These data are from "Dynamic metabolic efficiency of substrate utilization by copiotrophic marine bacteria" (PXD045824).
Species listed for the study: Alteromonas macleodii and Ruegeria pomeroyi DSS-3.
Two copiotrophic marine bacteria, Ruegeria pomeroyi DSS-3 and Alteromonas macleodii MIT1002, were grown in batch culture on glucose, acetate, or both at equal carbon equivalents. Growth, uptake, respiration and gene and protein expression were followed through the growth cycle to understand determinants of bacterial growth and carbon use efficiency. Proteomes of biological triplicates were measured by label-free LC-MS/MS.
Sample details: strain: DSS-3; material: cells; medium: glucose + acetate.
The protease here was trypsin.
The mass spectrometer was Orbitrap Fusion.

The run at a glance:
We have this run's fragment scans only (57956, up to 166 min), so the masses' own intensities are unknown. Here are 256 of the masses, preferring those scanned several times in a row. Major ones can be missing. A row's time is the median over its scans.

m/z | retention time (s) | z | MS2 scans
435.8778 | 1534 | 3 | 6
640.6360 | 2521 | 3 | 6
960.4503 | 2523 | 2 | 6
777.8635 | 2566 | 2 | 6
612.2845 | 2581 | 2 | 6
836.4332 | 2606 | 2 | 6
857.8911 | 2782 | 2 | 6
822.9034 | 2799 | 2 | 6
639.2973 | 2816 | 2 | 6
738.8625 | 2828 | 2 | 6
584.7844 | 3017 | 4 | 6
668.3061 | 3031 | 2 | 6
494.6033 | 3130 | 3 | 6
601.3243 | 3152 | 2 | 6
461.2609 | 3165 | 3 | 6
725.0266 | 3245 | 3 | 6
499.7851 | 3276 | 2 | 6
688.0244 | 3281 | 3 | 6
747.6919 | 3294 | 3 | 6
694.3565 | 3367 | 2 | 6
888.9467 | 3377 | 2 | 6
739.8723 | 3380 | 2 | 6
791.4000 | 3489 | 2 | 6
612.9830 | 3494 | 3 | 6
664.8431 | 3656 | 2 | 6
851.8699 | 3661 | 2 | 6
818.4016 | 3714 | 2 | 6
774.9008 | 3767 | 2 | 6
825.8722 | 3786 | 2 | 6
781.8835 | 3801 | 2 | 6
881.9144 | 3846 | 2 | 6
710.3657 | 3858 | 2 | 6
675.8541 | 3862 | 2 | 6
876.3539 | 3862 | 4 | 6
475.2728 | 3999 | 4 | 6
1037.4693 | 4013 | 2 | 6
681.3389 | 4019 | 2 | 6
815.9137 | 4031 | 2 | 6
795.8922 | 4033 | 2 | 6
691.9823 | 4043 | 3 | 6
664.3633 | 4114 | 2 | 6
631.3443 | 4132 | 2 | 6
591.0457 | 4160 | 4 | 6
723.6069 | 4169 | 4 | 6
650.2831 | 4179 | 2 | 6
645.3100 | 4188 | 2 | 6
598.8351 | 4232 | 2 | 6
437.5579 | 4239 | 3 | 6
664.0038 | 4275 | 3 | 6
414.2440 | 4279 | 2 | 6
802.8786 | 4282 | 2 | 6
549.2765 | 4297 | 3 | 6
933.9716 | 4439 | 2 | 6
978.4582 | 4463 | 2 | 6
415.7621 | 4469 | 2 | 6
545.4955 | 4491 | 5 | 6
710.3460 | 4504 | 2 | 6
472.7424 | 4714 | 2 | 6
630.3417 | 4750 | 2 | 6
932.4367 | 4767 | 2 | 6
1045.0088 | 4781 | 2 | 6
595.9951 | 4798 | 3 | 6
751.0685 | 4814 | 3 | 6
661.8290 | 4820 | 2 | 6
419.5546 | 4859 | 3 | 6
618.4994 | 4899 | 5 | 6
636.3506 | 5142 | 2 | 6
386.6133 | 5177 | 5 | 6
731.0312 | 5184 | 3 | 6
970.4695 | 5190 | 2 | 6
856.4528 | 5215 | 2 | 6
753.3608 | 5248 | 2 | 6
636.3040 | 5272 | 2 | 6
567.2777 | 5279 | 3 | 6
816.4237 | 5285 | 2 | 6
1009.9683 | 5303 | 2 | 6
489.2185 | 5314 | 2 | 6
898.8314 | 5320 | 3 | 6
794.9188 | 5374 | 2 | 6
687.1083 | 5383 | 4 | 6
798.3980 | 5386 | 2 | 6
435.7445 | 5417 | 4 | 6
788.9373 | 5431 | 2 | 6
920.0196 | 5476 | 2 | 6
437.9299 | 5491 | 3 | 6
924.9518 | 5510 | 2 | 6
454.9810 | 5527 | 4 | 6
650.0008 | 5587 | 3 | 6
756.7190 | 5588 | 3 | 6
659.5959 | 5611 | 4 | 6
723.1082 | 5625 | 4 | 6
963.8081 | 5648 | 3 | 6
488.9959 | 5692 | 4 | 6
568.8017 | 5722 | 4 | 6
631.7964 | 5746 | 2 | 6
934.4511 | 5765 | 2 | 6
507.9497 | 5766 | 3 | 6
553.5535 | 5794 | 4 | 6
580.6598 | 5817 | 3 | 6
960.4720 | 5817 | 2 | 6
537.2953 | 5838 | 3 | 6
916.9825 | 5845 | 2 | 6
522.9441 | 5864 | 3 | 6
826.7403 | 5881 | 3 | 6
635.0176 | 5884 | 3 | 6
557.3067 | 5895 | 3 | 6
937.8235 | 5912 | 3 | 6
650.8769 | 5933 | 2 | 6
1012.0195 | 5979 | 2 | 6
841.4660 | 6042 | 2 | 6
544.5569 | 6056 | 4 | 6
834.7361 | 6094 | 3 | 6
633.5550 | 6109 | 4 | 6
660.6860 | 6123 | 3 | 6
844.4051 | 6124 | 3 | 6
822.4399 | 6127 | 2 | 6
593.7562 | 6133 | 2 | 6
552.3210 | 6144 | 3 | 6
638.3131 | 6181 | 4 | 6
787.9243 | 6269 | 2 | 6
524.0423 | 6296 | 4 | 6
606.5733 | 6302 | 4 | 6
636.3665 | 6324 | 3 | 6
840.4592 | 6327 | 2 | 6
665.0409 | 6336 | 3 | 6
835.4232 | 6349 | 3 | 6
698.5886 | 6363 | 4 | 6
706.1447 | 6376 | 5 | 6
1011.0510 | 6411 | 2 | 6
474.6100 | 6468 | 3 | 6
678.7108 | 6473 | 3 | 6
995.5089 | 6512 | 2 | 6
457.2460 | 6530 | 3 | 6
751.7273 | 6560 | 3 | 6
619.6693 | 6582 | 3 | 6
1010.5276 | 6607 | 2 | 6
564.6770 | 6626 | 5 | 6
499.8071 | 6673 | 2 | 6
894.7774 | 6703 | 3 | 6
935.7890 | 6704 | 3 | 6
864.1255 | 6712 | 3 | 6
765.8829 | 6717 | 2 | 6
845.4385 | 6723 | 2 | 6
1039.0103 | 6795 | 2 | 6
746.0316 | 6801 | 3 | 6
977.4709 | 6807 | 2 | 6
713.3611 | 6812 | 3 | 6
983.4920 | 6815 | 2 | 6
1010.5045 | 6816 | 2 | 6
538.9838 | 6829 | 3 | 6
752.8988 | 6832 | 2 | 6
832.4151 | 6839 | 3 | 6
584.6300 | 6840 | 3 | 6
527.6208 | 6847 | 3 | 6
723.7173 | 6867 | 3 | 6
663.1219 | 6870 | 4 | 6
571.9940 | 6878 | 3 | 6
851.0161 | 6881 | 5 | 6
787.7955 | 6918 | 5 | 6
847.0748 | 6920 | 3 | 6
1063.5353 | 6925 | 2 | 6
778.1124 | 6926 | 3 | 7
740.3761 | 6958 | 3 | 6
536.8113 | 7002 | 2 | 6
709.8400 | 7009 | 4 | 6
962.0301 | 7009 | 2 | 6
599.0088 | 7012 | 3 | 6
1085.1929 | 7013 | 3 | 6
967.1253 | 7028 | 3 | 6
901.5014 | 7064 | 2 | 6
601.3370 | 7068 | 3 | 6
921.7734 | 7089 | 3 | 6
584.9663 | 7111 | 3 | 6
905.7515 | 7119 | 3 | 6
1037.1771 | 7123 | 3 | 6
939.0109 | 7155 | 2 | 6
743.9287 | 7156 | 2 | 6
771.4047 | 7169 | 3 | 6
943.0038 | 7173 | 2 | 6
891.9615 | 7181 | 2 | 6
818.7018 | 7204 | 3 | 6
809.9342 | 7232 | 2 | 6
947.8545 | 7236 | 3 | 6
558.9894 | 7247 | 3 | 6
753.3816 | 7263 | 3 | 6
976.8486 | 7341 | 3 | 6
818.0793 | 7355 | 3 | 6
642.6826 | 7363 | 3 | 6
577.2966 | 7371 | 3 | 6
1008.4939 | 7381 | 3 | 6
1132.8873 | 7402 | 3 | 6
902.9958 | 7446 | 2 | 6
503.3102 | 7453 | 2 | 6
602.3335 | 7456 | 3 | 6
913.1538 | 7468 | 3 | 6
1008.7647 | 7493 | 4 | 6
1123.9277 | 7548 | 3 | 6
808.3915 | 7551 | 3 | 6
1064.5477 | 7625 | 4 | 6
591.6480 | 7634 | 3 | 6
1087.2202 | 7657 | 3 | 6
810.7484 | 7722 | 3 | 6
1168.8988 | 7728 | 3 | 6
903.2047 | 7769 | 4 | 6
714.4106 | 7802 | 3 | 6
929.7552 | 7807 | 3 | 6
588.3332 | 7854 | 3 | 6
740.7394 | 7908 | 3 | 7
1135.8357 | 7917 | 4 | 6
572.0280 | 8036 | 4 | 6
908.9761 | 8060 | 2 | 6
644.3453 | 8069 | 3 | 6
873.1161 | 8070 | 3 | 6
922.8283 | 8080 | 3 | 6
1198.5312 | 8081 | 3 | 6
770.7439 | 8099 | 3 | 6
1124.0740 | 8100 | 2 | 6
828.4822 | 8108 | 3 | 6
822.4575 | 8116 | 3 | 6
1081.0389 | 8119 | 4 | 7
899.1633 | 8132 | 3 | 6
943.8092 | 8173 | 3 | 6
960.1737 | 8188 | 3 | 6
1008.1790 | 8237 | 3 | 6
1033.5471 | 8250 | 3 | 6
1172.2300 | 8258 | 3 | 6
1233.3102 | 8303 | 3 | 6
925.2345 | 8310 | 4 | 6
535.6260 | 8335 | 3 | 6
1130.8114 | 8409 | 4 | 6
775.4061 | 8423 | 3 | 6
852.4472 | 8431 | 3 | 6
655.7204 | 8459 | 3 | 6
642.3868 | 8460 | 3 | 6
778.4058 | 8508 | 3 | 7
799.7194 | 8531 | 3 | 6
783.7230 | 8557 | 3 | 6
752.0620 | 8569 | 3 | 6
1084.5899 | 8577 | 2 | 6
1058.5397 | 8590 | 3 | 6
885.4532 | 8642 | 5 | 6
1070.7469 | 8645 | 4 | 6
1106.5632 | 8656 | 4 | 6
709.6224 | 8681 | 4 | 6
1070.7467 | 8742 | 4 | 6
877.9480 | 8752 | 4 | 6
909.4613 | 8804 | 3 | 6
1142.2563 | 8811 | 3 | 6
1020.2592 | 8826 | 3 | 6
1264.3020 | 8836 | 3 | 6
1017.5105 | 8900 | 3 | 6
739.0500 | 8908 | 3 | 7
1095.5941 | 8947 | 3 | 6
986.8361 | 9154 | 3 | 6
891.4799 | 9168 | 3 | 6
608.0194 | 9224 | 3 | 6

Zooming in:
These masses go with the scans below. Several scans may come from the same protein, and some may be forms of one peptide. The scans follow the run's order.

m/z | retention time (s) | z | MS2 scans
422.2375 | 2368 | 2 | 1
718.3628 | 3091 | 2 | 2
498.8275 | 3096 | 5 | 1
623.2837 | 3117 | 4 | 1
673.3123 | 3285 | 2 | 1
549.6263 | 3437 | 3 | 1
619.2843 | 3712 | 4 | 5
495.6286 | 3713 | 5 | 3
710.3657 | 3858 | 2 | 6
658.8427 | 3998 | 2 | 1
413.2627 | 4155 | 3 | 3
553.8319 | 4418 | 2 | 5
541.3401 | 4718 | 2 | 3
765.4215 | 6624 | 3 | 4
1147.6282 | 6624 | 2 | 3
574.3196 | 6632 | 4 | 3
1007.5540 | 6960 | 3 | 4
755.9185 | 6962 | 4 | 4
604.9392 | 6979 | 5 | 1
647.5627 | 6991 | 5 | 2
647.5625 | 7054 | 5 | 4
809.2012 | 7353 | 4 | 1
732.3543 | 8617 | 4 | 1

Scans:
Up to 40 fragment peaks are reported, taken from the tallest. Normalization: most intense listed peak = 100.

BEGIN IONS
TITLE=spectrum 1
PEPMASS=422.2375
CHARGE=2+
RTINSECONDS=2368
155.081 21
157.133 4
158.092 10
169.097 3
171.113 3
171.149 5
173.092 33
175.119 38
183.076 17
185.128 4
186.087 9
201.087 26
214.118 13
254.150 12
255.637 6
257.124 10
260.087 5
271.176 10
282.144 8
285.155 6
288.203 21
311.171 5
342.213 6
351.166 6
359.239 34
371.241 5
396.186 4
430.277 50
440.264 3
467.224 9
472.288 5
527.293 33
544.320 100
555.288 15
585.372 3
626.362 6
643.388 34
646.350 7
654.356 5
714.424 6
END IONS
Best hit: EAVNAAIR, high
Source protein: Glyceraldehyde-3-phosphate dehydrogenase (gap-1, Q5LVK0)
Explained peaks:
y1	175.119
y2	288.203
y3	359.239
y4	430.277
y5	544.320
y6	643.388
y7	714.424
b2	201.087
y1-17	158.092
y2-17	271.176
y3-17	342.213
y5-17	527.293
y6-17	626.362
b2-18	183.076
b3-18	282.144
b4-18	396.186
b5-18	467.224
a2	173.092
int AI-28	157.133
int AV	171.113
int AI	185.128
int NA	186.087
int VN	214.118
int NAA	257.124
int AVN	285.155

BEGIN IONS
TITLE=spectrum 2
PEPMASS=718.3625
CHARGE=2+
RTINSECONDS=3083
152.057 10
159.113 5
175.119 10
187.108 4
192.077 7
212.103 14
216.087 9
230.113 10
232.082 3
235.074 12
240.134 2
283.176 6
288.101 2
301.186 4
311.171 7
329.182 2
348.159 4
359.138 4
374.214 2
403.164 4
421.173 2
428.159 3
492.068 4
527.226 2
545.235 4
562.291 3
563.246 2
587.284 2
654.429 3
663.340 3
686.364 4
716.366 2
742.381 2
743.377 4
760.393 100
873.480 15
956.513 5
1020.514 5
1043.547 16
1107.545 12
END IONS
Best hit: AASVSM[+15.9949]IPTSTGAAR, high
Source protein: Glyceraldehyde-3-phosphate dehydrogenase (gap-1, Q5LVK0)
Explained peaks:
y1	175.119
y4	374.214
y6	562.291
y7	663.340
y8	760.393
y9	873.480
y10	1020.514
y11	1107.545
b3	230.113
b4	329.182
b6	563.246
y8-18	742.381
y10-64	956.513
y11-64	1043.547
b3-18	212.103
b4-18	311.171
b6-18	545.235
a4	301.186
parent-64^2	686.364
int SV-28	159.113
int SV	187.108
int SM[+15.9949]	235.074
int SM[+15.9949]I	348.159
int SVSM[+15.9949]	421.173

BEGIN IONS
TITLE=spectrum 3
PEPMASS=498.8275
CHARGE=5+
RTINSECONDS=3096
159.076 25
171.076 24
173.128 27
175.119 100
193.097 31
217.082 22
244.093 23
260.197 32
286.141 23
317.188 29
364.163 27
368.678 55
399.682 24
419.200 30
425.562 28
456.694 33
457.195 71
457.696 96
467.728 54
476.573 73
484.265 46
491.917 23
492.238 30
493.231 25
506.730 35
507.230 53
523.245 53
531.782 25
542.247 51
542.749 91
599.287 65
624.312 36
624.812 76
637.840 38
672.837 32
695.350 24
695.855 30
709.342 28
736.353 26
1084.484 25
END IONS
Best hit: TGYM[+15.9949]TTIHAYTGDQPTHDTAHR, fairly high
Source protein: Glyceraldehyde-3-phosphate dehydrogenase (gap-1, Q5LVK0)
Explained peaks:
y1	175.119
y4	484.265
y5	599.287
y6	736.353
y6^2	368.678
y7^2	419.200
y8^2	467.728
b2	159.076
y9-17^2	523.245

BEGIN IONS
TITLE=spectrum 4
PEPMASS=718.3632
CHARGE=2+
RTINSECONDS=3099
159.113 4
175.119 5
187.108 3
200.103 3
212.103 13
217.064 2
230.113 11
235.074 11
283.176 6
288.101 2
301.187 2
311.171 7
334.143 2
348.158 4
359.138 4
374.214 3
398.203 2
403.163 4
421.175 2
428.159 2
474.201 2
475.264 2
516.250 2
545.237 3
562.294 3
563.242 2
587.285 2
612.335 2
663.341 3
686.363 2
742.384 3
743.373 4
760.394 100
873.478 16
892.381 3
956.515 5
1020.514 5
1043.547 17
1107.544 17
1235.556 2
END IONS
Same precursor as scan 2 and at about the same time. The peaks in common include scan 2's y1, y4, y6, y7, y8, y9, y10 and y11.
Best hit: AASVSM[+15.9949]IPTSTGAAR, high
Source protein: Glyceraldehyde-3-phosphate dehydrogenase (gap-1, Q5LVK0)
Explained peaks:
y1	175.119
y4	374.214
y5	475.264
y6	562.294
y7	663.341
y8	760.394
y9	873.478
y10	1020.514
y11	1107.544
b3	230.113
y8-18	742.384
y8-17	743.373
y10-64	956.515
y11-64	1043.547
b3-18	212.103
b4-18	311.171
b5-18	398.203
b6-18	545.237
b7-64	612.335
parent-64^2	686.363
int SV-28	159.113
int SV	187.108
int GAA	200.103
int SM[+15.9949]-18	217.064
int SM[+15.9949]	235.074
int VSM[+15.9949]	334.143
int SM[+15.9949]I	348.158
int SVSM[+15.9949]	421.175

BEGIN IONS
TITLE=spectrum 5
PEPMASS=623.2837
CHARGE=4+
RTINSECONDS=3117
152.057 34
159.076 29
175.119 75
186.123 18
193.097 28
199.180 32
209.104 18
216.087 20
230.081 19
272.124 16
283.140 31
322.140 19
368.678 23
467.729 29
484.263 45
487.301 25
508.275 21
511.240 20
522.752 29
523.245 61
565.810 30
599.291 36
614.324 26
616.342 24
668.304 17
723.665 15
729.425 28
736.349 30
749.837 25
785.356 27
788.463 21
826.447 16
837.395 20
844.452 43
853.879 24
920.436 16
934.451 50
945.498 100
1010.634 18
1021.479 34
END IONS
Same neutral mass as scan 3, in a different charge state and at about the same time. The peaks in common include scan 3's b2, y1, y4, y5, y6, y6^2 and y8^2.
Best hit: TGYM[+15.9949]TTIHAYTGDQPTHDTAHR, high
Source protein: Glyceraldehyde-3-phosphate dehydrogenase (gap-1, Q5LVK0)
Explained peaks:
y1	175.119
y4	484.263
y5	599.291
y6	736.349
y6^2	368.678
y7	837.395
y8	934.451
y8^2	467.729
y12^2	668.304
y13^2	749.837
y14^2	785.356
y15^2	853.879
y19^3	723.665
b2	159.076
b3	322.140
y9-18^2	522.752
y9-17^2	523.245
int HA	209.104

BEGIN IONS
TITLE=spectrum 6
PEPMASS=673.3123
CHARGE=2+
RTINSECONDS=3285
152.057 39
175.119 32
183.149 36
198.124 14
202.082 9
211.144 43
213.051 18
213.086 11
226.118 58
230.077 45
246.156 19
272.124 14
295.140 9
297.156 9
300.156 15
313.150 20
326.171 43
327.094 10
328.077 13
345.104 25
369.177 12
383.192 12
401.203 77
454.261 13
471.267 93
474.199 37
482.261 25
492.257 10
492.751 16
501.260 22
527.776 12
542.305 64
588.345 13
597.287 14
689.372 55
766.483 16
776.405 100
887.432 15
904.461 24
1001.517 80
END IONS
Best hit: NDDPQSFAPAGAR, high
Source protein: Glycolate oxidase iron-sulfur subunit (glcF, Q5LMT2)
Explained peaks:
y1	175.119
y2	246.156
y5	471.267
y6	542.305
y7	689.372
y8	776.405
y9	904.461
y10	1001.517
y10^2	501.260
b2	230.077
b3	345.104
y9-17	887.432
y10-18^2	492.257
y10-17^2	492.751
b2-17	213.051
b3-18	327.094
b3-17	328.077
a2	202.082
int PQ-28	198.124
int DP	213.086
int PQ	226.118
int PQS-18	295.140
int APAG	297.156
int PQS	313.150

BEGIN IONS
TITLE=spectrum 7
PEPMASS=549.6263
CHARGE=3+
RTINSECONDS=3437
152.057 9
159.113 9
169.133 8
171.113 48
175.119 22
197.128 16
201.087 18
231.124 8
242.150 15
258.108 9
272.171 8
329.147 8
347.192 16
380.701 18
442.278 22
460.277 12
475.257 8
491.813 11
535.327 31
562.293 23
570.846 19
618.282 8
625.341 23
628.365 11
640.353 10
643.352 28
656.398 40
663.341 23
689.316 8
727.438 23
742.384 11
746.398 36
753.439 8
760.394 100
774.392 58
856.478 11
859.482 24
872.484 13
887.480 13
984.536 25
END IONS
Compared with scan 4, this peptide measures about 211.15 Da heavier. Recurring here: that scan's y1, y5, y6, y7 and y8.
Best hit: ARAASVSMIPTSTGAAR, fairly high
Source protein: Glyceraldehyde-3-phosphate dehydrogenase (gap-1, Q5LVK0)
Explained peaks:
y1	175.119
y5	475.257
y6	562.293
y7	663.341
y8	760.394
y8^2	380.701
b7	643.352
b8	774.392
b9	887.480
b10	984.536
y8-18	742.384
b7-18	625.341
a8	746.398
a9	859.482

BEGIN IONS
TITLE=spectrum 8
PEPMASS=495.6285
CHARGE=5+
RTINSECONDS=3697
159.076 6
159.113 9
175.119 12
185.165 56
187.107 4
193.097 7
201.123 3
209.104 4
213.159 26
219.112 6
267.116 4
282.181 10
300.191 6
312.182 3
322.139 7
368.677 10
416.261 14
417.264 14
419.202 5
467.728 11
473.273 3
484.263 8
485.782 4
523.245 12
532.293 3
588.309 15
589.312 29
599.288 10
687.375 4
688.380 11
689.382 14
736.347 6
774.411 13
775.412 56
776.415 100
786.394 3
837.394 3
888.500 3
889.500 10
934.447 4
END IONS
Relative to scan 3, the neutral mass is about 15.99 Da lighter. The peaks in common include that scan's b2, y1, y4, y5, y6, y6^2, y7^2 and y8^2.
Best hit: TGYMTTIHAYTGDQPTHDTAHR, fairly high
Source protein: Glyceraldehyde-3-phosphate dehydrogenase (gap-1, Q5LVK0)
Explained peaks:
y1	175.119
y4	484.263
y5	599.288
y6	736.347
y6^2	368.677
y7	837.394
y7^2	419.202
y8	934.447
y8^2	467.728
b2	159.076
b3	322.139
y9-17^2	523.245

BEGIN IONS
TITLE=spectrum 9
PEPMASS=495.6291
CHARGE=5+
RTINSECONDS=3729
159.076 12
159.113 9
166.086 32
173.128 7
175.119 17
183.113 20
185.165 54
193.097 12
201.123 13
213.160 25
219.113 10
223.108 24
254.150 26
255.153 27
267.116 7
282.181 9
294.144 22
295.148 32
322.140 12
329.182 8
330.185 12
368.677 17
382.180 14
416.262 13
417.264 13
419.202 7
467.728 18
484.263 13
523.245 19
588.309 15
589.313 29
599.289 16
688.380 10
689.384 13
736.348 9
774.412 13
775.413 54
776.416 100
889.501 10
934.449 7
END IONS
The same precursor as scan 8. Shared peaks include scan 8's y1, y4, y5, y6, y6^2, y7^2, y8 and y8^2.
Best hit: TGYMTTIHAYTGDQPTHDTAHR, fairly high
Source protein: Glyceraldehyde-3-phosphate dehydrogenase (gap-1, Q5LVK0)
Explained peaks:
y1	175.119
y4	484.263
y5	599.289
y6	736.348
y6^2	368.677
y7^2	419.202
y8	934.449
y8^2	467.728
b2	159.076
b3	322.140
y2-17	295.148
y9-17^2	523.245
a3	294.144

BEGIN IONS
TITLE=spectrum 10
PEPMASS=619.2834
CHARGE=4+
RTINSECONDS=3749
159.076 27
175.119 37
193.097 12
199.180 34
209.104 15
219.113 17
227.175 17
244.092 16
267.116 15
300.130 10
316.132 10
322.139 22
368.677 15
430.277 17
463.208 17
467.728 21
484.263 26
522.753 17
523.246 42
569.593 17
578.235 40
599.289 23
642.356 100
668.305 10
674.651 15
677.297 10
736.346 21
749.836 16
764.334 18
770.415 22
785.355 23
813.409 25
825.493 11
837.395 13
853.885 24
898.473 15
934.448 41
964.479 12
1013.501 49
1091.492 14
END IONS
The same neutral mass as scan 8, at another charge. Recurring here: that scan's y1, y4, y5, y6, y6^2, y7, y8 and y8^2.
Best hit: TGYMTTIHAYTGDQPTHDTAHR, high
Source protein: Glyceraldehyde-3-phosphate dehydrogenase (gap-1, Q5LVK0)
Explained peaks:
y1	175.119
y4	484.263
y5	599.289
y6	736.346
y6^2	368.677
y7	837.395
y8	934.448
y8^2	467.728
y12^2	668.305
y13^2	749.836
y14^2	785.355
y15^2	853.885
y15^3	569.593
y18^3	674.651
b2	159.076
b3	322.139
y9-18^2	522.753
y9-17^2	523.246
int HA	209.104
int DQ	244.092

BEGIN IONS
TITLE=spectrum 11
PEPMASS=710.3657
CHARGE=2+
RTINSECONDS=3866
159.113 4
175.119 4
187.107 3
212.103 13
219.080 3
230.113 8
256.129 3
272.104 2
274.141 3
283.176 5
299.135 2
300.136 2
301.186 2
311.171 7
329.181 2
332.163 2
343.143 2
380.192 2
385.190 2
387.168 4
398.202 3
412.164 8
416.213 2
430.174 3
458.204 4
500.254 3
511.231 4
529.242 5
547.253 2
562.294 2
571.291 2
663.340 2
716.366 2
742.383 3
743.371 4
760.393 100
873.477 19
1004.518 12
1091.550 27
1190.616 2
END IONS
Compared with scan 2, the neutral mass is about 15.99 Da lighter. Recurring here: that scan's b3, b4, y1, y6, y7, y8 and y9. Moved by the same mass: scan 2's b6 to 547.253, y10 to 1004.518, y11 to 1091.550.
Best hit: AASVSMIPTSTGAAR, high
Source protein: Glyceraldehyde-3-phosphate dehydrogenase (gap-1, Q5LVK0)
Explained peaks:
y1	175.119
y6	562.294
y7	663.340
y8	760.393
y9	873.477
y10	1004.518
y11	1091.550
y12	1190.616
b3	230.113
b4	329.181
b5	416.213
b6	547.253
y8-18	742.383
y8-17	743.371
b3-18	212.103
b4-18	311.171
b5-18	398.202
b6-18	529.242
a4	301.186
int SV-28	159.113
int SV	187.107
int SM	219.080
int SVS-18	256.129
int SVS	274.141
int SMI	332.163

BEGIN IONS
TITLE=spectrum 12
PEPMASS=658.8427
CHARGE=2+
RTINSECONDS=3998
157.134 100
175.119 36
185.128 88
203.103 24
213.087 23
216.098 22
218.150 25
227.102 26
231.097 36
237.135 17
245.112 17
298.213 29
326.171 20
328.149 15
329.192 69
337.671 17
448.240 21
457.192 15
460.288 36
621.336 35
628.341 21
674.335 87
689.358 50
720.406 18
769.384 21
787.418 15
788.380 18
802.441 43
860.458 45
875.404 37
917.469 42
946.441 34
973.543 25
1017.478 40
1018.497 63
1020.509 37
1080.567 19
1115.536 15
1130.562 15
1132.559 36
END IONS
Best hit: ALNTDINDATIR, high
Source protein: Glycolate oxidase iron-sulfur subunit (glcF, Q5LMT2)
Explained peaks:
y1	175.119
y4	460.288
y6	689.358
y7	802.441
y8	917.469
y10	1132.559
b2	185.128
y10-17	1115.536
a2	157.134
Apparently also in the isolation window: TRTVYVNGEYLPETEAK (3+), giving y2 218.150, y4 448.240, b5 621.336, y6 674.335, b6 720.406, y7 787.418, b9 1020.509

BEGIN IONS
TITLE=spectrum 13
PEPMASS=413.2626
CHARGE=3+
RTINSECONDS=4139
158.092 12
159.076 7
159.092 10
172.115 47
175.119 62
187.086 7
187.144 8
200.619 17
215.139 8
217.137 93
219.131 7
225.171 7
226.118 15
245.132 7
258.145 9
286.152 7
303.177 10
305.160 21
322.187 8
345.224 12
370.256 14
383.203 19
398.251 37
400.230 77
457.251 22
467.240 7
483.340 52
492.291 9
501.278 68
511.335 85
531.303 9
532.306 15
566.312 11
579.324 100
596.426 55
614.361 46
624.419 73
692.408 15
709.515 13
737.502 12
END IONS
Best hit: RIGALLITPQR, high
Source protein: Glyceraldehyde-3-phosphate dehydrogenase (gap-1, Q5LVK0)
Explained peaks:
y1	175.119
y2	303.177
y3	400.230
y3^2	200.619
y4	501.278
y5	614.361
b4	398.251
b5	511.335
b6	624.419
b7	737.502
y1-17	158.092
y2-17	286.152
y3-17	383.203
a4	370.256
a5	483.340
a6	596.426
int IT-28	187.144
int IT	215.139
int PQ	226.118

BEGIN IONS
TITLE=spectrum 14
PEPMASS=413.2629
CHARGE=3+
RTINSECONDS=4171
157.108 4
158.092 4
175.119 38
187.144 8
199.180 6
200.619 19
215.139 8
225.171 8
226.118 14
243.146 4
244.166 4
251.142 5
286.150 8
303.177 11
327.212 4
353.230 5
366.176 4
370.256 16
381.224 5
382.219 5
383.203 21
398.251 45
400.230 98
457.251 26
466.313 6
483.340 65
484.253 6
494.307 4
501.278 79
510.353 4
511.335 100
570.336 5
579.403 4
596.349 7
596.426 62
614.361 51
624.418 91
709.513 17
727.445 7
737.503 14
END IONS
The same precursor as scan 13. The peaks in common include that scan's b6, b7, y1, y2, y3, y3^2, y4 and y5.
Best hit: RIGALLITPQR, high
Source protein: Glyceraldehyde-3-phosphate dehydrogenase (gap-1, Q5LVK0)
Explained peaks:
y1	175.119
y2	303.177
y3	400.230
y3^2	200.619
y4	501.278
y4^2	251.142
y5	614.361
y6	727.445
b3	327.212
b4	398.251
b5	511.335
b6	624.418
b7	737.503
y1-18	157.108
y1-17	158.092
y2-17	286.150
y3-18	382.219
y3-17	383.203
y4-17	484.253
y5-18	596.349
b4-17	381.224
b5-17	494.307
a4	370.256
a5	483.340
a6	596.426
int IT-28	187.144
int IT	215.139
int PQ	226.118

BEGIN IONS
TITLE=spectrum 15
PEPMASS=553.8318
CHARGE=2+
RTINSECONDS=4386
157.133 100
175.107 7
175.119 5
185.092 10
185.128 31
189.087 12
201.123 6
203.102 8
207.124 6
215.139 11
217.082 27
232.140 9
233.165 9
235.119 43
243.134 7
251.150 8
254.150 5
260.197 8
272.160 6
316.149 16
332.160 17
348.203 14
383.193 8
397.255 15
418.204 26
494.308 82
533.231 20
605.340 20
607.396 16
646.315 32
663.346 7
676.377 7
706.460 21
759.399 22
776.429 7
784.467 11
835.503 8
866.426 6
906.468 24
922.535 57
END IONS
Best hit: AISEVLPHLK, high
Source protein: Glyceraldehyde-3-phosphate dehydrogenase (gap-1, Q5LVK0)
Explained peaks:
y2	260.197
y3	397.255
y4	494.308
y5	607.396
y6	706.460
y7	835.503
y8	922.535
b2	185.128
b3	272.160
b3-18	254.150
b4-18	383.193
a2	157.133
int SE-28	189.087
int IS	201.123
int PH-28	207.124
int SE	217.082
int PH	235.119
int HL	251.150
int SEV	316.149
int LPH	348.203
Apparently also in the isolation window: TTFLIDGEGR (2+), giving y1 175.119, b2 203.102, y2 232.140, y4 418.204, y5 533.231, y6 646.315, y7 759.399, y8 906.468

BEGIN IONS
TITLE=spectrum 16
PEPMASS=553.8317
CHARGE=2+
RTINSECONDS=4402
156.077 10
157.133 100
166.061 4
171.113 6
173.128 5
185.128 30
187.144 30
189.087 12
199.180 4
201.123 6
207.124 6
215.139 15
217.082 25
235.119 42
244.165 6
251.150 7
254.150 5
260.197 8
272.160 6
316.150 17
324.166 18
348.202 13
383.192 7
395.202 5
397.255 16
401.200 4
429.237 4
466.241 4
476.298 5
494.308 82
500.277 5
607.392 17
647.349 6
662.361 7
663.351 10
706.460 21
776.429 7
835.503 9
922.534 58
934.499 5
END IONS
The same precursor as scan 15 and at about the same time. Recurring here: scan 15's b3, y2, y3, y4, y5, y6, y7 and y8.
Best hit: AISEVLPHLK, high
Source protein: Glyceraldehyde-3-phosphate dehydrogenase (gap-1, Q5LVK0)
Explained peaks:
y2	260.197
y3	397.255
y4	494.308
y5	607.392
y6	706.460
y7	835.503
y8	922.534
b2	185.128
b3	272.160
b4	401.200
y4-18	476.298
b3-18	254.150
b4-18	383.192
a2	157.133
a3	244.165
int IS-28	173.128
int SE-28	189.087
int IS	201.123
int PH-28	207.124
int SE	217.082
int PH	235.119
int HL	251.150
int SEV	316.150
int LPH	348.202
int ISEV	429.237
Apparently also in the isolation window: TLLDPVAAPAH (2+), giving y1 156.077, b2 215.139, y3 324.166, y4 395.202, y5 466.241, y7 662.361

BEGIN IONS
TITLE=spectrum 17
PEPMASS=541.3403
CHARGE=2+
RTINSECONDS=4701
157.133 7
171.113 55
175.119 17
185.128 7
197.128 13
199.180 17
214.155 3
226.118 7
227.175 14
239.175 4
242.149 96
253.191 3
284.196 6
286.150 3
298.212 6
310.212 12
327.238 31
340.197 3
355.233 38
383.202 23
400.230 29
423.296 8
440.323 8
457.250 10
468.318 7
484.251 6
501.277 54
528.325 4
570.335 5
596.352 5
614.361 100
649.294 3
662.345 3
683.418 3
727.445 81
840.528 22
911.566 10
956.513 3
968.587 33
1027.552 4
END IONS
Against scan 13, the neutral mass is about 156.10 Da lighter. Recurring here: that scan's y1, y3, y4 and y5. Shifted by that mass: scan 13's b4 to 242.149 (b3 here), b5 to 355.233 (b4 here), b6 to 468.318 (b5 here).
Best hit: IGALLITPQR, high
Source protein: Glyceraldehyde-3-phosphate dehydrogenase (gap-1, Q5LVK0)
Explained peaks:
y1	175.119
y3	400.230
y4	501.277
y5	614.361
y6	727.445
y7	840.528
y8	911.566
y9	968.587
b2	171.113
b3	242.149
b4	355.233
b5	468.318
y2-17	286.150
y3-17	383.202
y4-17	484.251
y5-18	596.352
a3	214.155
a4	327.238
a5	440.323
int AL-28	157.133
int AL	185.128
int PQ	226.118
Apparently also in the isolation window: LLAVAQAALEDGKPAR (3+), giving b2 227.175, b3 298.212, y5 528.325, y9 956.513, y10 1027.552

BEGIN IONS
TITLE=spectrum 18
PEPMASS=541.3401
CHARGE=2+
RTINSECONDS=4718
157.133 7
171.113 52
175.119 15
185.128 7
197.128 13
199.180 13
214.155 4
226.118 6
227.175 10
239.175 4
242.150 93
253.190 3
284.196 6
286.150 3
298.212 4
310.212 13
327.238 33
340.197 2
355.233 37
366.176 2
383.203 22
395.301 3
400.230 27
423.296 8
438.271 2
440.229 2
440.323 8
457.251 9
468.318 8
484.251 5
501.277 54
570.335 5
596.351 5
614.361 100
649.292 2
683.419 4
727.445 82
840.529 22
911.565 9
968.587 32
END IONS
The same precursor as scan 17 and at about the same time. The peaks in common include scan 17's y1, y3, y4, y5, y6, y7, y8 and y9.
Best hit: IGALLITPQR, high
Source protein: Glyceraldehyde-3-phosphate dehydrogenase (gap-1, Q5LVK0)
Explained peaks:
y1	175.119
y3	400.230
y4	501.277
y5	614.361
y6	727.445
y7	840.529
y8	911.565
y9	968.587
b2	171.113
b3	242.150
b4	355.233
b5	468.318
y2-17	286.150
y3-17	383.203
y4-17	484.251
y5-18	596.351
a3	214.155
a4	327.238
a5	440.323
int AL-28	157.133
int AL	185.128
int LL-28	199.180
int PQ	226.118
int LL	227.175
int ALL	298.212

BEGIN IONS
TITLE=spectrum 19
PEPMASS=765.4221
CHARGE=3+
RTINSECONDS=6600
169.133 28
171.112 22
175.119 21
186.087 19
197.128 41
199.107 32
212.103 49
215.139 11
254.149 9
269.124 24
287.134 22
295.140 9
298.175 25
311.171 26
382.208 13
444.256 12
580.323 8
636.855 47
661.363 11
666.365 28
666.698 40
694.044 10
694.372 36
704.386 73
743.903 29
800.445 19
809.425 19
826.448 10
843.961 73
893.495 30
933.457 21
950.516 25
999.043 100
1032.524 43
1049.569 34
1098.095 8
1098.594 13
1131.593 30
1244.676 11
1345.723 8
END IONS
Best hit: VPTPNVSLVDLSFVPERPATR, high
Source protein: Glyceraldehyde-3-phosphate dehydrogenase (gap-1, Q5LVK0)
Explained peaks:
y1	175.119
y4	444.256
y7	826.448
y11^2	636.855
y12^2	694.372
y13^2	743.903
y14^2	800.445
y15^2	843.961
y16^2	893.495
y17^2	950.516
y18^2	999.043
y18^3	666.365
y19^2	1049.569
y20^2	1098.095
b2	197.128
b3	298.175
y7-17	809.425
a2	169.133
int PT-28	171.112
int PT	199.107
int PN	212.103
int PNV	311.171
y18^3 13C	666.698
y20^2 13C	1098.594

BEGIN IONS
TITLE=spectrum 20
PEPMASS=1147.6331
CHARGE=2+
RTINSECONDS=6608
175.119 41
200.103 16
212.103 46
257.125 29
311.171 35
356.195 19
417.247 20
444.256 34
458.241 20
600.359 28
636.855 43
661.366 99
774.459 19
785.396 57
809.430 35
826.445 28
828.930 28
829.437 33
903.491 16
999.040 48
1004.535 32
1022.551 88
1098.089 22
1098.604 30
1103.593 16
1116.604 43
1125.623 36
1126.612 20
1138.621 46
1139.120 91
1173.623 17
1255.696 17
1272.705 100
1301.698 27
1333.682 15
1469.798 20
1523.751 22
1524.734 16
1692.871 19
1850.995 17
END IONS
Same neutral mass as scan 19, in a different charge state and at about the same time. Shared peaks include scan 19's y1, y4, y7, y11^2, y18^2 and y20^2.
Best hit: VPTPNVSLVDLSFVPERPATR, fairly high
Source protein: Glyceraldehyde-3-phosphate dehydrogenase (gap-1, Q5LVK0)
Explained peaks:
y1	175.119
y4	444.256
y5	600.359
y7	826.445
y11	1272.705
y11^2	636.855
y18^2	999.040
y20^2	1098.089
b10	1022.551
b17	1850.995
y7-17	809.430
b10-18	1004.535
parent-18^2	1138.621
parent-17^2	1139.120
int PN	212.103
int PNV	311.171
Apparently also in the isolation window: AGQVFVNNYGAGGGVELPFGGVGK (2+), giving b3 257.125, b4 356.195, y5 417.247, y7 661.366, y9 903.491, y12 1116.604, y13 1173.623

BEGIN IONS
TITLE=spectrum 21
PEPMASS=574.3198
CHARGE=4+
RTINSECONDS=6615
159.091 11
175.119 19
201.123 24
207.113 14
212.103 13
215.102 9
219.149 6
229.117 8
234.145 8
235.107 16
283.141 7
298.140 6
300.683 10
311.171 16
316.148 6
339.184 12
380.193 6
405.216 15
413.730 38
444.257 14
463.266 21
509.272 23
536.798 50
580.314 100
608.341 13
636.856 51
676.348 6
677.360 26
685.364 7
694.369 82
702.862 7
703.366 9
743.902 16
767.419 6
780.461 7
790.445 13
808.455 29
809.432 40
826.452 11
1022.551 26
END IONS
Same neutral mass as scan 20, at another charge and at about the same time. Shared peaks include scan 20's b10, y1, y4, y7 and y11^2.
Best hit: VPTPNVSLVDLSFVPERPATR, high
Source protein: Glyceraldehyde-3-phosphate dehydrogenase (gap-1, Q5LVK0)
Explained peaks:
y1	175.119
y4	444.257
y5^2	300.683
y7	826.452
y7^2	413.730
y8^2	463.266
y9^2	536.798
y10^2	580.314
y11^2	636.856
y12^2	694.369
y13^2	743.902
b5	509.272
b6	608.341
b8	808.455
b10	1022.551
y7-17	809.432
y7-17^2	405.216
y12-18^2	685.364
b7-18	677.360
b8-18	790.445
a8	780.461
int SL	201.123
int SF-28	207.113
int PN	212.103
int VD	215.102
int DL	229.117
int SF	235.107
int DLS-18	298.140
int PNV	311.171
int DLS	316.148

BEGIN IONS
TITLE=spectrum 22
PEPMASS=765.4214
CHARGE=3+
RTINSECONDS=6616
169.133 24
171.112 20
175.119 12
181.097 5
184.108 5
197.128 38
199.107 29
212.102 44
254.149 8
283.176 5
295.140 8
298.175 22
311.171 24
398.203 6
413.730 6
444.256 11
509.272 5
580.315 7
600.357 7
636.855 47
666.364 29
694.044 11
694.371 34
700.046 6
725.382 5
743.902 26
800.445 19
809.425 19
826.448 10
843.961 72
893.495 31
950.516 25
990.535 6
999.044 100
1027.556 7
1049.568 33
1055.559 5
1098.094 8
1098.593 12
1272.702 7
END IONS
The same precursor as scan 19 and at about the same time. The peaks in common include that scan's y14^2, y15^2, y16^2, y17^2, y18^2, y18^3, y19^2 and y20^2.
Best hit: VPTPNVSLVDLSFVPERPATR, high
Source protein: Glyceraldehyde-3-phosphate dehydrogenase (gap-1, Q5LVK0)
Explained peaks:
y1	175.119
y4	444.256
y5	600.357
y7	826.448
y7^2	413.730
y10^2	580.315
y11	1272.702
y11^2	636.855
y12^2	694.371
y13^2	743.902
y14^2	800.445
y15^2	843.961
y16^2	893.495
y17^2	950.516
y18^2	999.044
y18^3	666.364
y19^2	1049.568
y19^3	700.046
y20^2	1098.094
b2	197.128
b3	298.175
b5	509.272
y7-17	809.425
y9-17	1055.559
y18-17^2	990.535
a2	169.133
int PT-28	171.112
int PT-18	181.097
int PN-28	184.108
int PT	199.107
int PN	212.102
int PNV	311.171
int PNVS	398.203
y20^2 13C	1098.593

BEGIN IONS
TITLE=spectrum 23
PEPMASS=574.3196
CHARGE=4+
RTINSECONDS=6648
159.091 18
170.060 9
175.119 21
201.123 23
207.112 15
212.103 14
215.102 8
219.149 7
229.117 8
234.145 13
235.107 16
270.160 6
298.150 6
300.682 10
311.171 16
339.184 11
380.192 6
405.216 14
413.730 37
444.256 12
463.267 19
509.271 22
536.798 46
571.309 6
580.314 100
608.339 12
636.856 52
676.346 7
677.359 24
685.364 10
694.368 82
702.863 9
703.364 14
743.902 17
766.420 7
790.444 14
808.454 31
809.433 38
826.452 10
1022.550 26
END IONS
The same precursor as scan 21. Shared peaks include that scan's y7, y7^2, y8^2, y9^2, y10^2, y11^2, y12^2 and y13^2.
Best hit: VPTPNVSLVDLSFVPERPATR, high
Source protein: Glyceraldehyde-3-phosphate dehydrogenase (gap-1, Q5LVK0)
Explained peaks:
y1	175.119
y4	444.256
y5^2	300.682
y7	826.452
y7^2	413.730
y8^2	463.267
y9^2	536.798
y10^2	580.314
y11^2	636.856
y12^2	694.368
y13^2	743.902
b5	509.271
b6	608.339
b8	808.454
b10	1022.550
y7-17	809.433
y7-17^2	405.216
y10-18^2	571.309
y12-18^2	685.364
b7-18	677.359
b8-18	790.444
int SL	201.123
int SF-28	207.112
int PN	212.103
int VD	215.102
int DL	229.117
int SF	235.107
int PNV	311.171

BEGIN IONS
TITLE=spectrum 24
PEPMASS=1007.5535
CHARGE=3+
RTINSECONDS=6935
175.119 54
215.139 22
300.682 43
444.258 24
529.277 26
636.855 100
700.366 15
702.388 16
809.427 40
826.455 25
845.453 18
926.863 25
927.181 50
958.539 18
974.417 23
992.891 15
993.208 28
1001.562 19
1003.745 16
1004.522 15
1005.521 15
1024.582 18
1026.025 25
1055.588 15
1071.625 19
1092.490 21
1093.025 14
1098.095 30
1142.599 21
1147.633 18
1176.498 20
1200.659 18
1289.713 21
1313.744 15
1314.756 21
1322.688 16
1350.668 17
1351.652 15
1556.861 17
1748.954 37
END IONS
Compared with scan 20, the neutral mass is about 726.39 Da heavier. Shared peaks include that scan's y1, y4, y7 and y11^2. Shifted by that mass: that scan's b10 to 1748.954 (b17 here).
Best hit: LEGSAIRVPTPNVSLVDLSFVPERPATR, fairly high
Source protein: Glyceraldehyde-3-phosphate dehydrogenase (gap-1, Q5LVK0)
Explained peaks:
y1	175.119
y4	444.258
y5^2	300.682
y7	826.455
y11^2	636.855
y21^2	1147.633
b10	1024.582
b17	1748.954
b21^2	1098.095
y7-17	809.427
y10-17	1142.599
b14-18^2	702.388
a2	215.139
parent-18^3	1001.562

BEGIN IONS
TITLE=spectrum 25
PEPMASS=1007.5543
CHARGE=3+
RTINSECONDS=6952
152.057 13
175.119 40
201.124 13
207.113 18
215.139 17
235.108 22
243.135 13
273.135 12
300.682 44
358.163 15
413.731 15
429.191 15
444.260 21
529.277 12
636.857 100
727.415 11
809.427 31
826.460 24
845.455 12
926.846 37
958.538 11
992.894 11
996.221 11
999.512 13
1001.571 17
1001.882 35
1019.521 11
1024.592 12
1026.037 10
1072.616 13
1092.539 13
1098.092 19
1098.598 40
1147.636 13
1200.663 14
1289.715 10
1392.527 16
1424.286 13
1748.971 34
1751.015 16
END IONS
Same precursor as scan 24 and at about the same time. Shared peaks include scan 24's b17, b21^2, y1, y4, y5^2, y7, y11^2 and y21^2.
Best hit: LEGSAIRVPTPNVSLVDLSFVPERPATR, fairly high
Source protein: Glyceraldehyde-3-phosphate dehydrogenase (gap-1, Q5LVK0)
Explained peaks:
y1	175.119
y4	444.260
y5^2	300.682
y7	826.460
y7^2	413.731
y9	1072.616
y11^2	636.857
y21^2	1147.636
b2	243.135
b7	727.415
b10	1024.592
b17	1748.971
b21^2	1098.092
y7-17	809.427
a2	215.139
parent-18^3	1001.571
parent-17^3	1001.882
int SL	201.124
int SF-28	207.113
int SF	235.108
b21^2 13C	1098.598

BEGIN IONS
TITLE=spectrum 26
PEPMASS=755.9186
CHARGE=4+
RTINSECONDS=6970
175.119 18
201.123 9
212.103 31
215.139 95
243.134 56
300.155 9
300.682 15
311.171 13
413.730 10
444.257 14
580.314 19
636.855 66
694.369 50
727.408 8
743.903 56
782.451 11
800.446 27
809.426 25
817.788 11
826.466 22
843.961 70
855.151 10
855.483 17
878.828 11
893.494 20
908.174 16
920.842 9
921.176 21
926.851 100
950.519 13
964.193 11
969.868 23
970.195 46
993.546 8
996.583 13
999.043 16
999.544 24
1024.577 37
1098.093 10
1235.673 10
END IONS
The same neutral mass as scan 25, at another charge and at about the same time. The peaks in common include scan 25's b2, b7, b10, y1, y4, y5^2, y7^2 and y11^2.
Best hit: LEGSAIRVPTPNVSLVDLSFVPERPATR, high
Source protein: Glyceraldehyde-3-phosphate dehydrogenase (gap-1, Q5LVK0)
Explained peaks:
y1	175.119
y4	444.257
y5^2	300.682
y7^2	413.730
y10^2	580.314
y11^2	636.855
y12^2	694.369
y13^2	743.903
y14^2	800.446
y15^2	843.961
y16^2	893.494
y17^2	950.519
y18^2	999.043
y23^3	855.151
y24^3	878.828
y26^3	926.851
y27^3	969.868
b2	243.134
b3	300.155
b7	727.408
b10	1024.577
b12	1235.673
y7-17	809.426
a2	215.139
a10	996.583
int SL	201.123
int PN	212.103
int PNV	311.171
y23^3 13C	855.483
y27^3 13C	970.195
y18^2 13C	999.544

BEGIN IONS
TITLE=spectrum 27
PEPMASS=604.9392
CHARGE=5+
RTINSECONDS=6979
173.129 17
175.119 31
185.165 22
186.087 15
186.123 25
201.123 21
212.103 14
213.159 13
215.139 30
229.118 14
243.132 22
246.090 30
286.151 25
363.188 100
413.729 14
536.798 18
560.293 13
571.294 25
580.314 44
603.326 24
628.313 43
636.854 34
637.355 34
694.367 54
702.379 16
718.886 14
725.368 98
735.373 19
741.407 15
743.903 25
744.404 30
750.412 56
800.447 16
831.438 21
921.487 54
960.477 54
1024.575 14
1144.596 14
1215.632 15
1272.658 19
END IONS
The same neutral mass as scan 26, in a different charge state and at about the same time. Recurring here: that scan's b10, y1, y7^2, y10^2, y11^2, y12^2, y13^2 and y14^2.
Best hit: LEGSAIRVPTPNVSLVDLSFVPERPATR, fairly high
Source protein: Glyceraldehyde-3-phosphate dehydrogenase (gap-1, Q5LVK0)
Explained peaks:
y1	175.119
y7^2	413.729
y9^2	536.798
y10^2	580.314
y11^2	636.854
y12^2	694.367
y13^2	743.903
y14^2	800.447
b2	243.132
b10	1024.575
b14-18^2	702.379
a2	215.139
y11^2 13C	637.355
y13^2 13C	744.404
Apparently also in the isolation window: RFGELLDELAAGKVPVPGPQNGR (4+), giving y5 571.294, b5 603.326, y6 628.313, y7 725.368, b7 831.438, y9 921.487, b8 960.477, b10 1144.596, b11 1215.632, b12 1272.658

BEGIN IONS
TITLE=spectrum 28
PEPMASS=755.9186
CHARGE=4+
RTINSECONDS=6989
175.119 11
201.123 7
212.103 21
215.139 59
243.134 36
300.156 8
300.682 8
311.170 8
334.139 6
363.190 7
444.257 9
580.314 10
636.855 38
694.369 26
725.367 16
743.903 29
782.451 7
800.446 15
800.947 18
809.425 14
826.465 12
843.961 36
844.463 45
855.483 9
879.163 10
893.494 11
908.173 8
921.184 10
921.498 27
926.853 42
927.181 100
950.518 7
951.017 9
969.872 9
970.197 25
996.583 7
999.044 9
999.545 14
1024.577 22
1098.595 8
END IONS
Same precursor as scan 26 and at about the same time. The peaks in common include scan 26's y12^2, y13^2, y14^2, y15^2, y16^2, y17^2, y18^2 and y26^3.
Best hit: LEGSAIRVPTPNVSLVDLSFVPERPATR, high
Source protein: Glyceraldehyde-3-phosphate dehydrogenase (gap-1, Q5LVK0)
Explained peaks:
y1	175.119
y4	444.257
y5^2	300.682
y10^2	580.314
y11^2	636.855
y12^2	694.369
y13^2	743.903
y14^2	800.446
y15^2	843.961
y16^2	893.494
y17^2	950.518
y18^2	999.044
y26^3	926.853
b2	243.134
b3	300.156
b10	1024.577
y7-17	809.425
a2	215.139
a10	996.583
int SL	201.123
int PN	212.103
int PNV	311.170
y14^2 13C	800.947
y15^2 13C	844.463
y26^3 13C	927.181
y17^2 13C	951.017
y18^2 13C	999.545

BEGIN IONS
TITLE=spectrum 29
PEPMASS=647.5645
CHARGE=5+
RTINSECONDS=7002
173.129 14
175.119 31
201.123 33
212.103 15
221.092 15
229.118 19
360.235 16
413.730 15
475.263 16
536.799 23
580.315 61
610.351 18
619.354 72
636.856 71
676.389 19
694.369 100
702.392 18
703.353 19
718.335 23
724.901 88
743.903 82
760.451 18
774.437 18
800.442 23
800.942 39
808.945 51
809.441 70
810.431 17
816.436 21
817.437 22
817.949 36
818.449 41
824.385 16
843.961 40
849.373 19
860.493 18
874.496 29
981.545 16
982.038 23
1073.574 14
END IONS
Against scan 27, the neutral mass is about 213.13 Da heavier. Recurring here: scan 27's y1, y7^2, y9^2, y10^2, y11^2, y12^2, y13^2 and y14^2.
Best hit: GRLEGSAIRVPTPNVSLVDLSFVPERPATR, fairly high
Source protein: Glyceraldehyde-3-phosphate dehydrogenase (gap-1, Q5LVK0)
Explained peaks:
y1	175.119
y7^2	413.730
y9^2	536.799
y10^2	580.315
y11^2	636.856
y12^2	694.369
y13^2	743.903
y14^2	800.442
y15^2	843.961
b12^2	619.354
b14^2	724.901
b15^2	774.437
b16^2	817.949
b17^2	874.496
b19^2	981.545
b12-18^2	610.351
b16-18^2	808.945
int SL-28	173.129
int SL	201.123
int PN	212.103
int DL	229.118
y14^2 13C	800.942
b16-18^2 13C	809.441
b16^2 13C	818.449

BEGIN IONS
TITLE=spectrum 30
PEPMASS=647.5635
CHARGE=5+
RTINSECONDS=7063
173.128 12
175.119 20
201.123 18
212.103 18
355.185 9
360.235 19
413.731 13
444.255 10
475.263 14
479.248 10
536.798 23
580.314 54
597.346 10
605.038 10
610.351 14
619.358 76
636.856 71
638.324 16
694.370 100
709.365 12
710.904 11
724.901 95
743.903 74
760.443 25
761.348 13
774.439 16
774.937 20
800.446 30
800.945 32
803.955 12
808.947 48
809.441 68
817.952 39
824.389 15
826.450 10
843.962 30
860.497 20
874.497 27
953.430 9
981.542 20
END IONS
The same precursor as scan 29. The peaks in common include that scan's y7^2, y9^2, y10^2, y11^2, y12^2, y13^2, y14^2 and y15^2.
Best hit: GRLEGSAIRVPTPNVSLVDLSFVPERPATR, fairly high
Source protein: Glyceraldehyde-3-phosphate dehydrogenase (gap-1, Q5LVK0)
Explained peaks:
y1	175.119
y4	444.255
y7	826.450
y7^2	413.731
y9^2	536.798
y10^2	580.314
y11^2	636.856
y12^2	694.370
y13^2	743.903
y14^2	800.446
y15^2	843.962
b12^2	619.358
b14^2	724.901
b15^2	774.439
b16^2	817.952
b17^2	874.497
b19^2	981.542
b12-18^2	610.351
b16-18^2	808.947
int SL-28	173.128
int SL	201.123
int PN	212.103
b15^2 13C	774.937
y14^2 13C	800.945
Apparently also in the isolation window: IGHGQVIDHMFLDGLEDAYDKGR (4+), giving y3 360.235, y4 475.263, y5 638.324, y6 709.365, y7 824.389, y8 953.430

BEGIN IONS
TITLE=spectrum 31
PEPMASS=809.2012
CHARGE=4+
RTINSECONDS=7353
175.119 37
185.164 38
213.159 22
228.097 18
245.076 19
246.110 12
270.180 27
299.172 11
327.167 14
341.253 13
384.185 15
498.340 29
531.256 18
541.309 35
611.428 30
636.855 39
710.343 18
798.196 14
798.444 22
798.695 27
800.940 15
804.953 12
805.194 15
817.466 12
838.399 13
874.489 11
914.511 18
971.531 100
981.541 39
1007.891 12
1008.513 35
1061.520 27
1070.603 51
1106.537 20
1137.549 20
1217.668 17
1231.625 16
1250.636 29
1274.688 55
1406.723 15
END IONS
Same neutral mass as scan 30, at another charge, but 5 min later. The peaks in common include scan 30's b17^2, b19^2, y1 and y11^2.
Best hit: GRLEGSAIRVPTPNVSLVDLSFVPERPATR, low
Source protein: Glyceraldehyde-3-phosphate dehydrogenase (gap-1, Q5LVK0), if the peptide is right
Explained peaks:
y1	175.119
y11^2	636.855
b17^2	874.489
b19^2	981.541
b7-18^2	327.167

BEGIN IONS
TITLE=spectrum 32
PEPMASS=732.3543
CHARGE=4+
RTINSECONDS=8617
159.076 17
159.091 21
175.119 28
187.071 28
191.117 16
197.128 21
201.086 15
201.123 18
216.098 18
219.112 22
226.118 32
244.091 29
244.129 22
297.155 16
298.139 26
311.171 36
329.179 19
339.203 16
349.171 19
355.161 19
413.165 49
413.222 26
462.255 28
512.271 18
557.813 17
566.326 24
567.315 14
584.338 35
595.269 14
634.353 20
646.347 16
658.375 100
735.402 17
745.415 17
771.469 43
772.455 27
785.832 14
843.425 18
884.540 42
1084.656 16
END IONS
Best hit: no confident match
Some peaks fit a peptide that may have been co-isolated: QSVGLVPAEDLSLLLPVLSDK (3+), giving b2 216.098, y3 349.171, y4 462.255, b6 584.338, y6 658.375, y8 884.540, y10 1084.656

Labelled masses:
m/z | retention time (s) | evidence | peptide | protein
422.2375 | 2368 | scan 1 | EAVNAAIR | gap-1
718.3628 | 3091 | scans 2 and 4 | AASVSM[+15.9949]IPTSTGAAR | gap-1
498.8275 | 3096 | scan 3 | TGYM[+15.9949]TTIHAYTGDQPTHDTAHR | gap-1
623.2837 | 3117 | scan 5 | TGYM[+15.9949]TTIHAYTGDQPTHDTAHR | gap-1
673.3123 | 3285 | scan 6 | NDDPQSFAPAGAR | glcF
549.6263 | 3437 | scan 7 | ARAASVSMIPTSTGAAR | gap-1
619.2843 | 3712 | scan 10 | TGYMTTIHAYTGDQPTHDTAHR | gap-1
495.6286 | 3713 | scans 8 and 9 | TGYMTTIHAYTGDQPTHDTAHR | gap-1
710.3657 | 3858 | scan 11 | AASVSMIPTSTGAAR | gap-1
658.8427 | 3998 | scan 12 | ALNTDINDATIR | glcF
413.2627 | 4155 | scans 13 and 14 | RIGALLITPQR | gap-1
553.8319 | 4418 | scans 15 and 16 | AISEVLPHLK | gap-1
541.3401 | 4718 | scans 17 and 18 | IGALLITPQR | gap-1
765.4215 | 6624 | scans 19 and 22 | VPTPNVSLVDLSFVPERPATR | gap-1
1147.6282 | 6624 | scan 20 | VPTPNVSLVDLSFVPERPATR | gap-1
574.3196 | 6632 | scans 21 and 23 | VPTPNVSLVDLSFVPERPATR | gap-1
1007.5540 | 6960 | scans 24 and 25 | LEGSAIRVPTPNVSLVDLSFVPERPATR | gap-1
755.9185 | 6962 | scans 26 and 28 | LEGSAIRVPTPNVSLVDLSFVPERPATR | gap-1
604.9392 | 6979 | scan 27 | LEGSAIRVPTPNVSLVDLSFVPERPATR | gap-1
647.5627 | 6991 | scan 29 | GRLEGSAIRVPTPNVSLVDLSFVPERPATR | gap-1
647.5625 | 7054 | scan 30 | GRLEGSAIRVPTPNVSLVDLSFVPERPATR | gap-1
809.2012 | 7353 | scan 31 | GRLEGSAIRVPTPNVSLVDLSFVPERPATR (uncertain) | gap-1, if the peptide is right
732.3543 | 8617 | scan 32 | unknown | -

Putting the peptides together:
- Scans 1, 2, 3, 4, 5, 7, 8, 9, 10, 11, 13, 14, 15, 16, 17, 18, 19, 20, 21, 22, 23, 24, 25, 26, 27, 28, 29 and 30: 10 peptides of Glyceraldehyde-3-phosphate dehydrogenase (gap-1, Q5LVK0). These scans cover residues 171-192, 197-261 and 328-338 of its 341 residues. Scan 31 may belong here too.
- Scans 6 and 12: 2 peptides of Glycolate oxidase iron-sulfur subunit (glcF, Q5LMT2). These scans cover residues 169-181 and 195-206 of its 440 residues.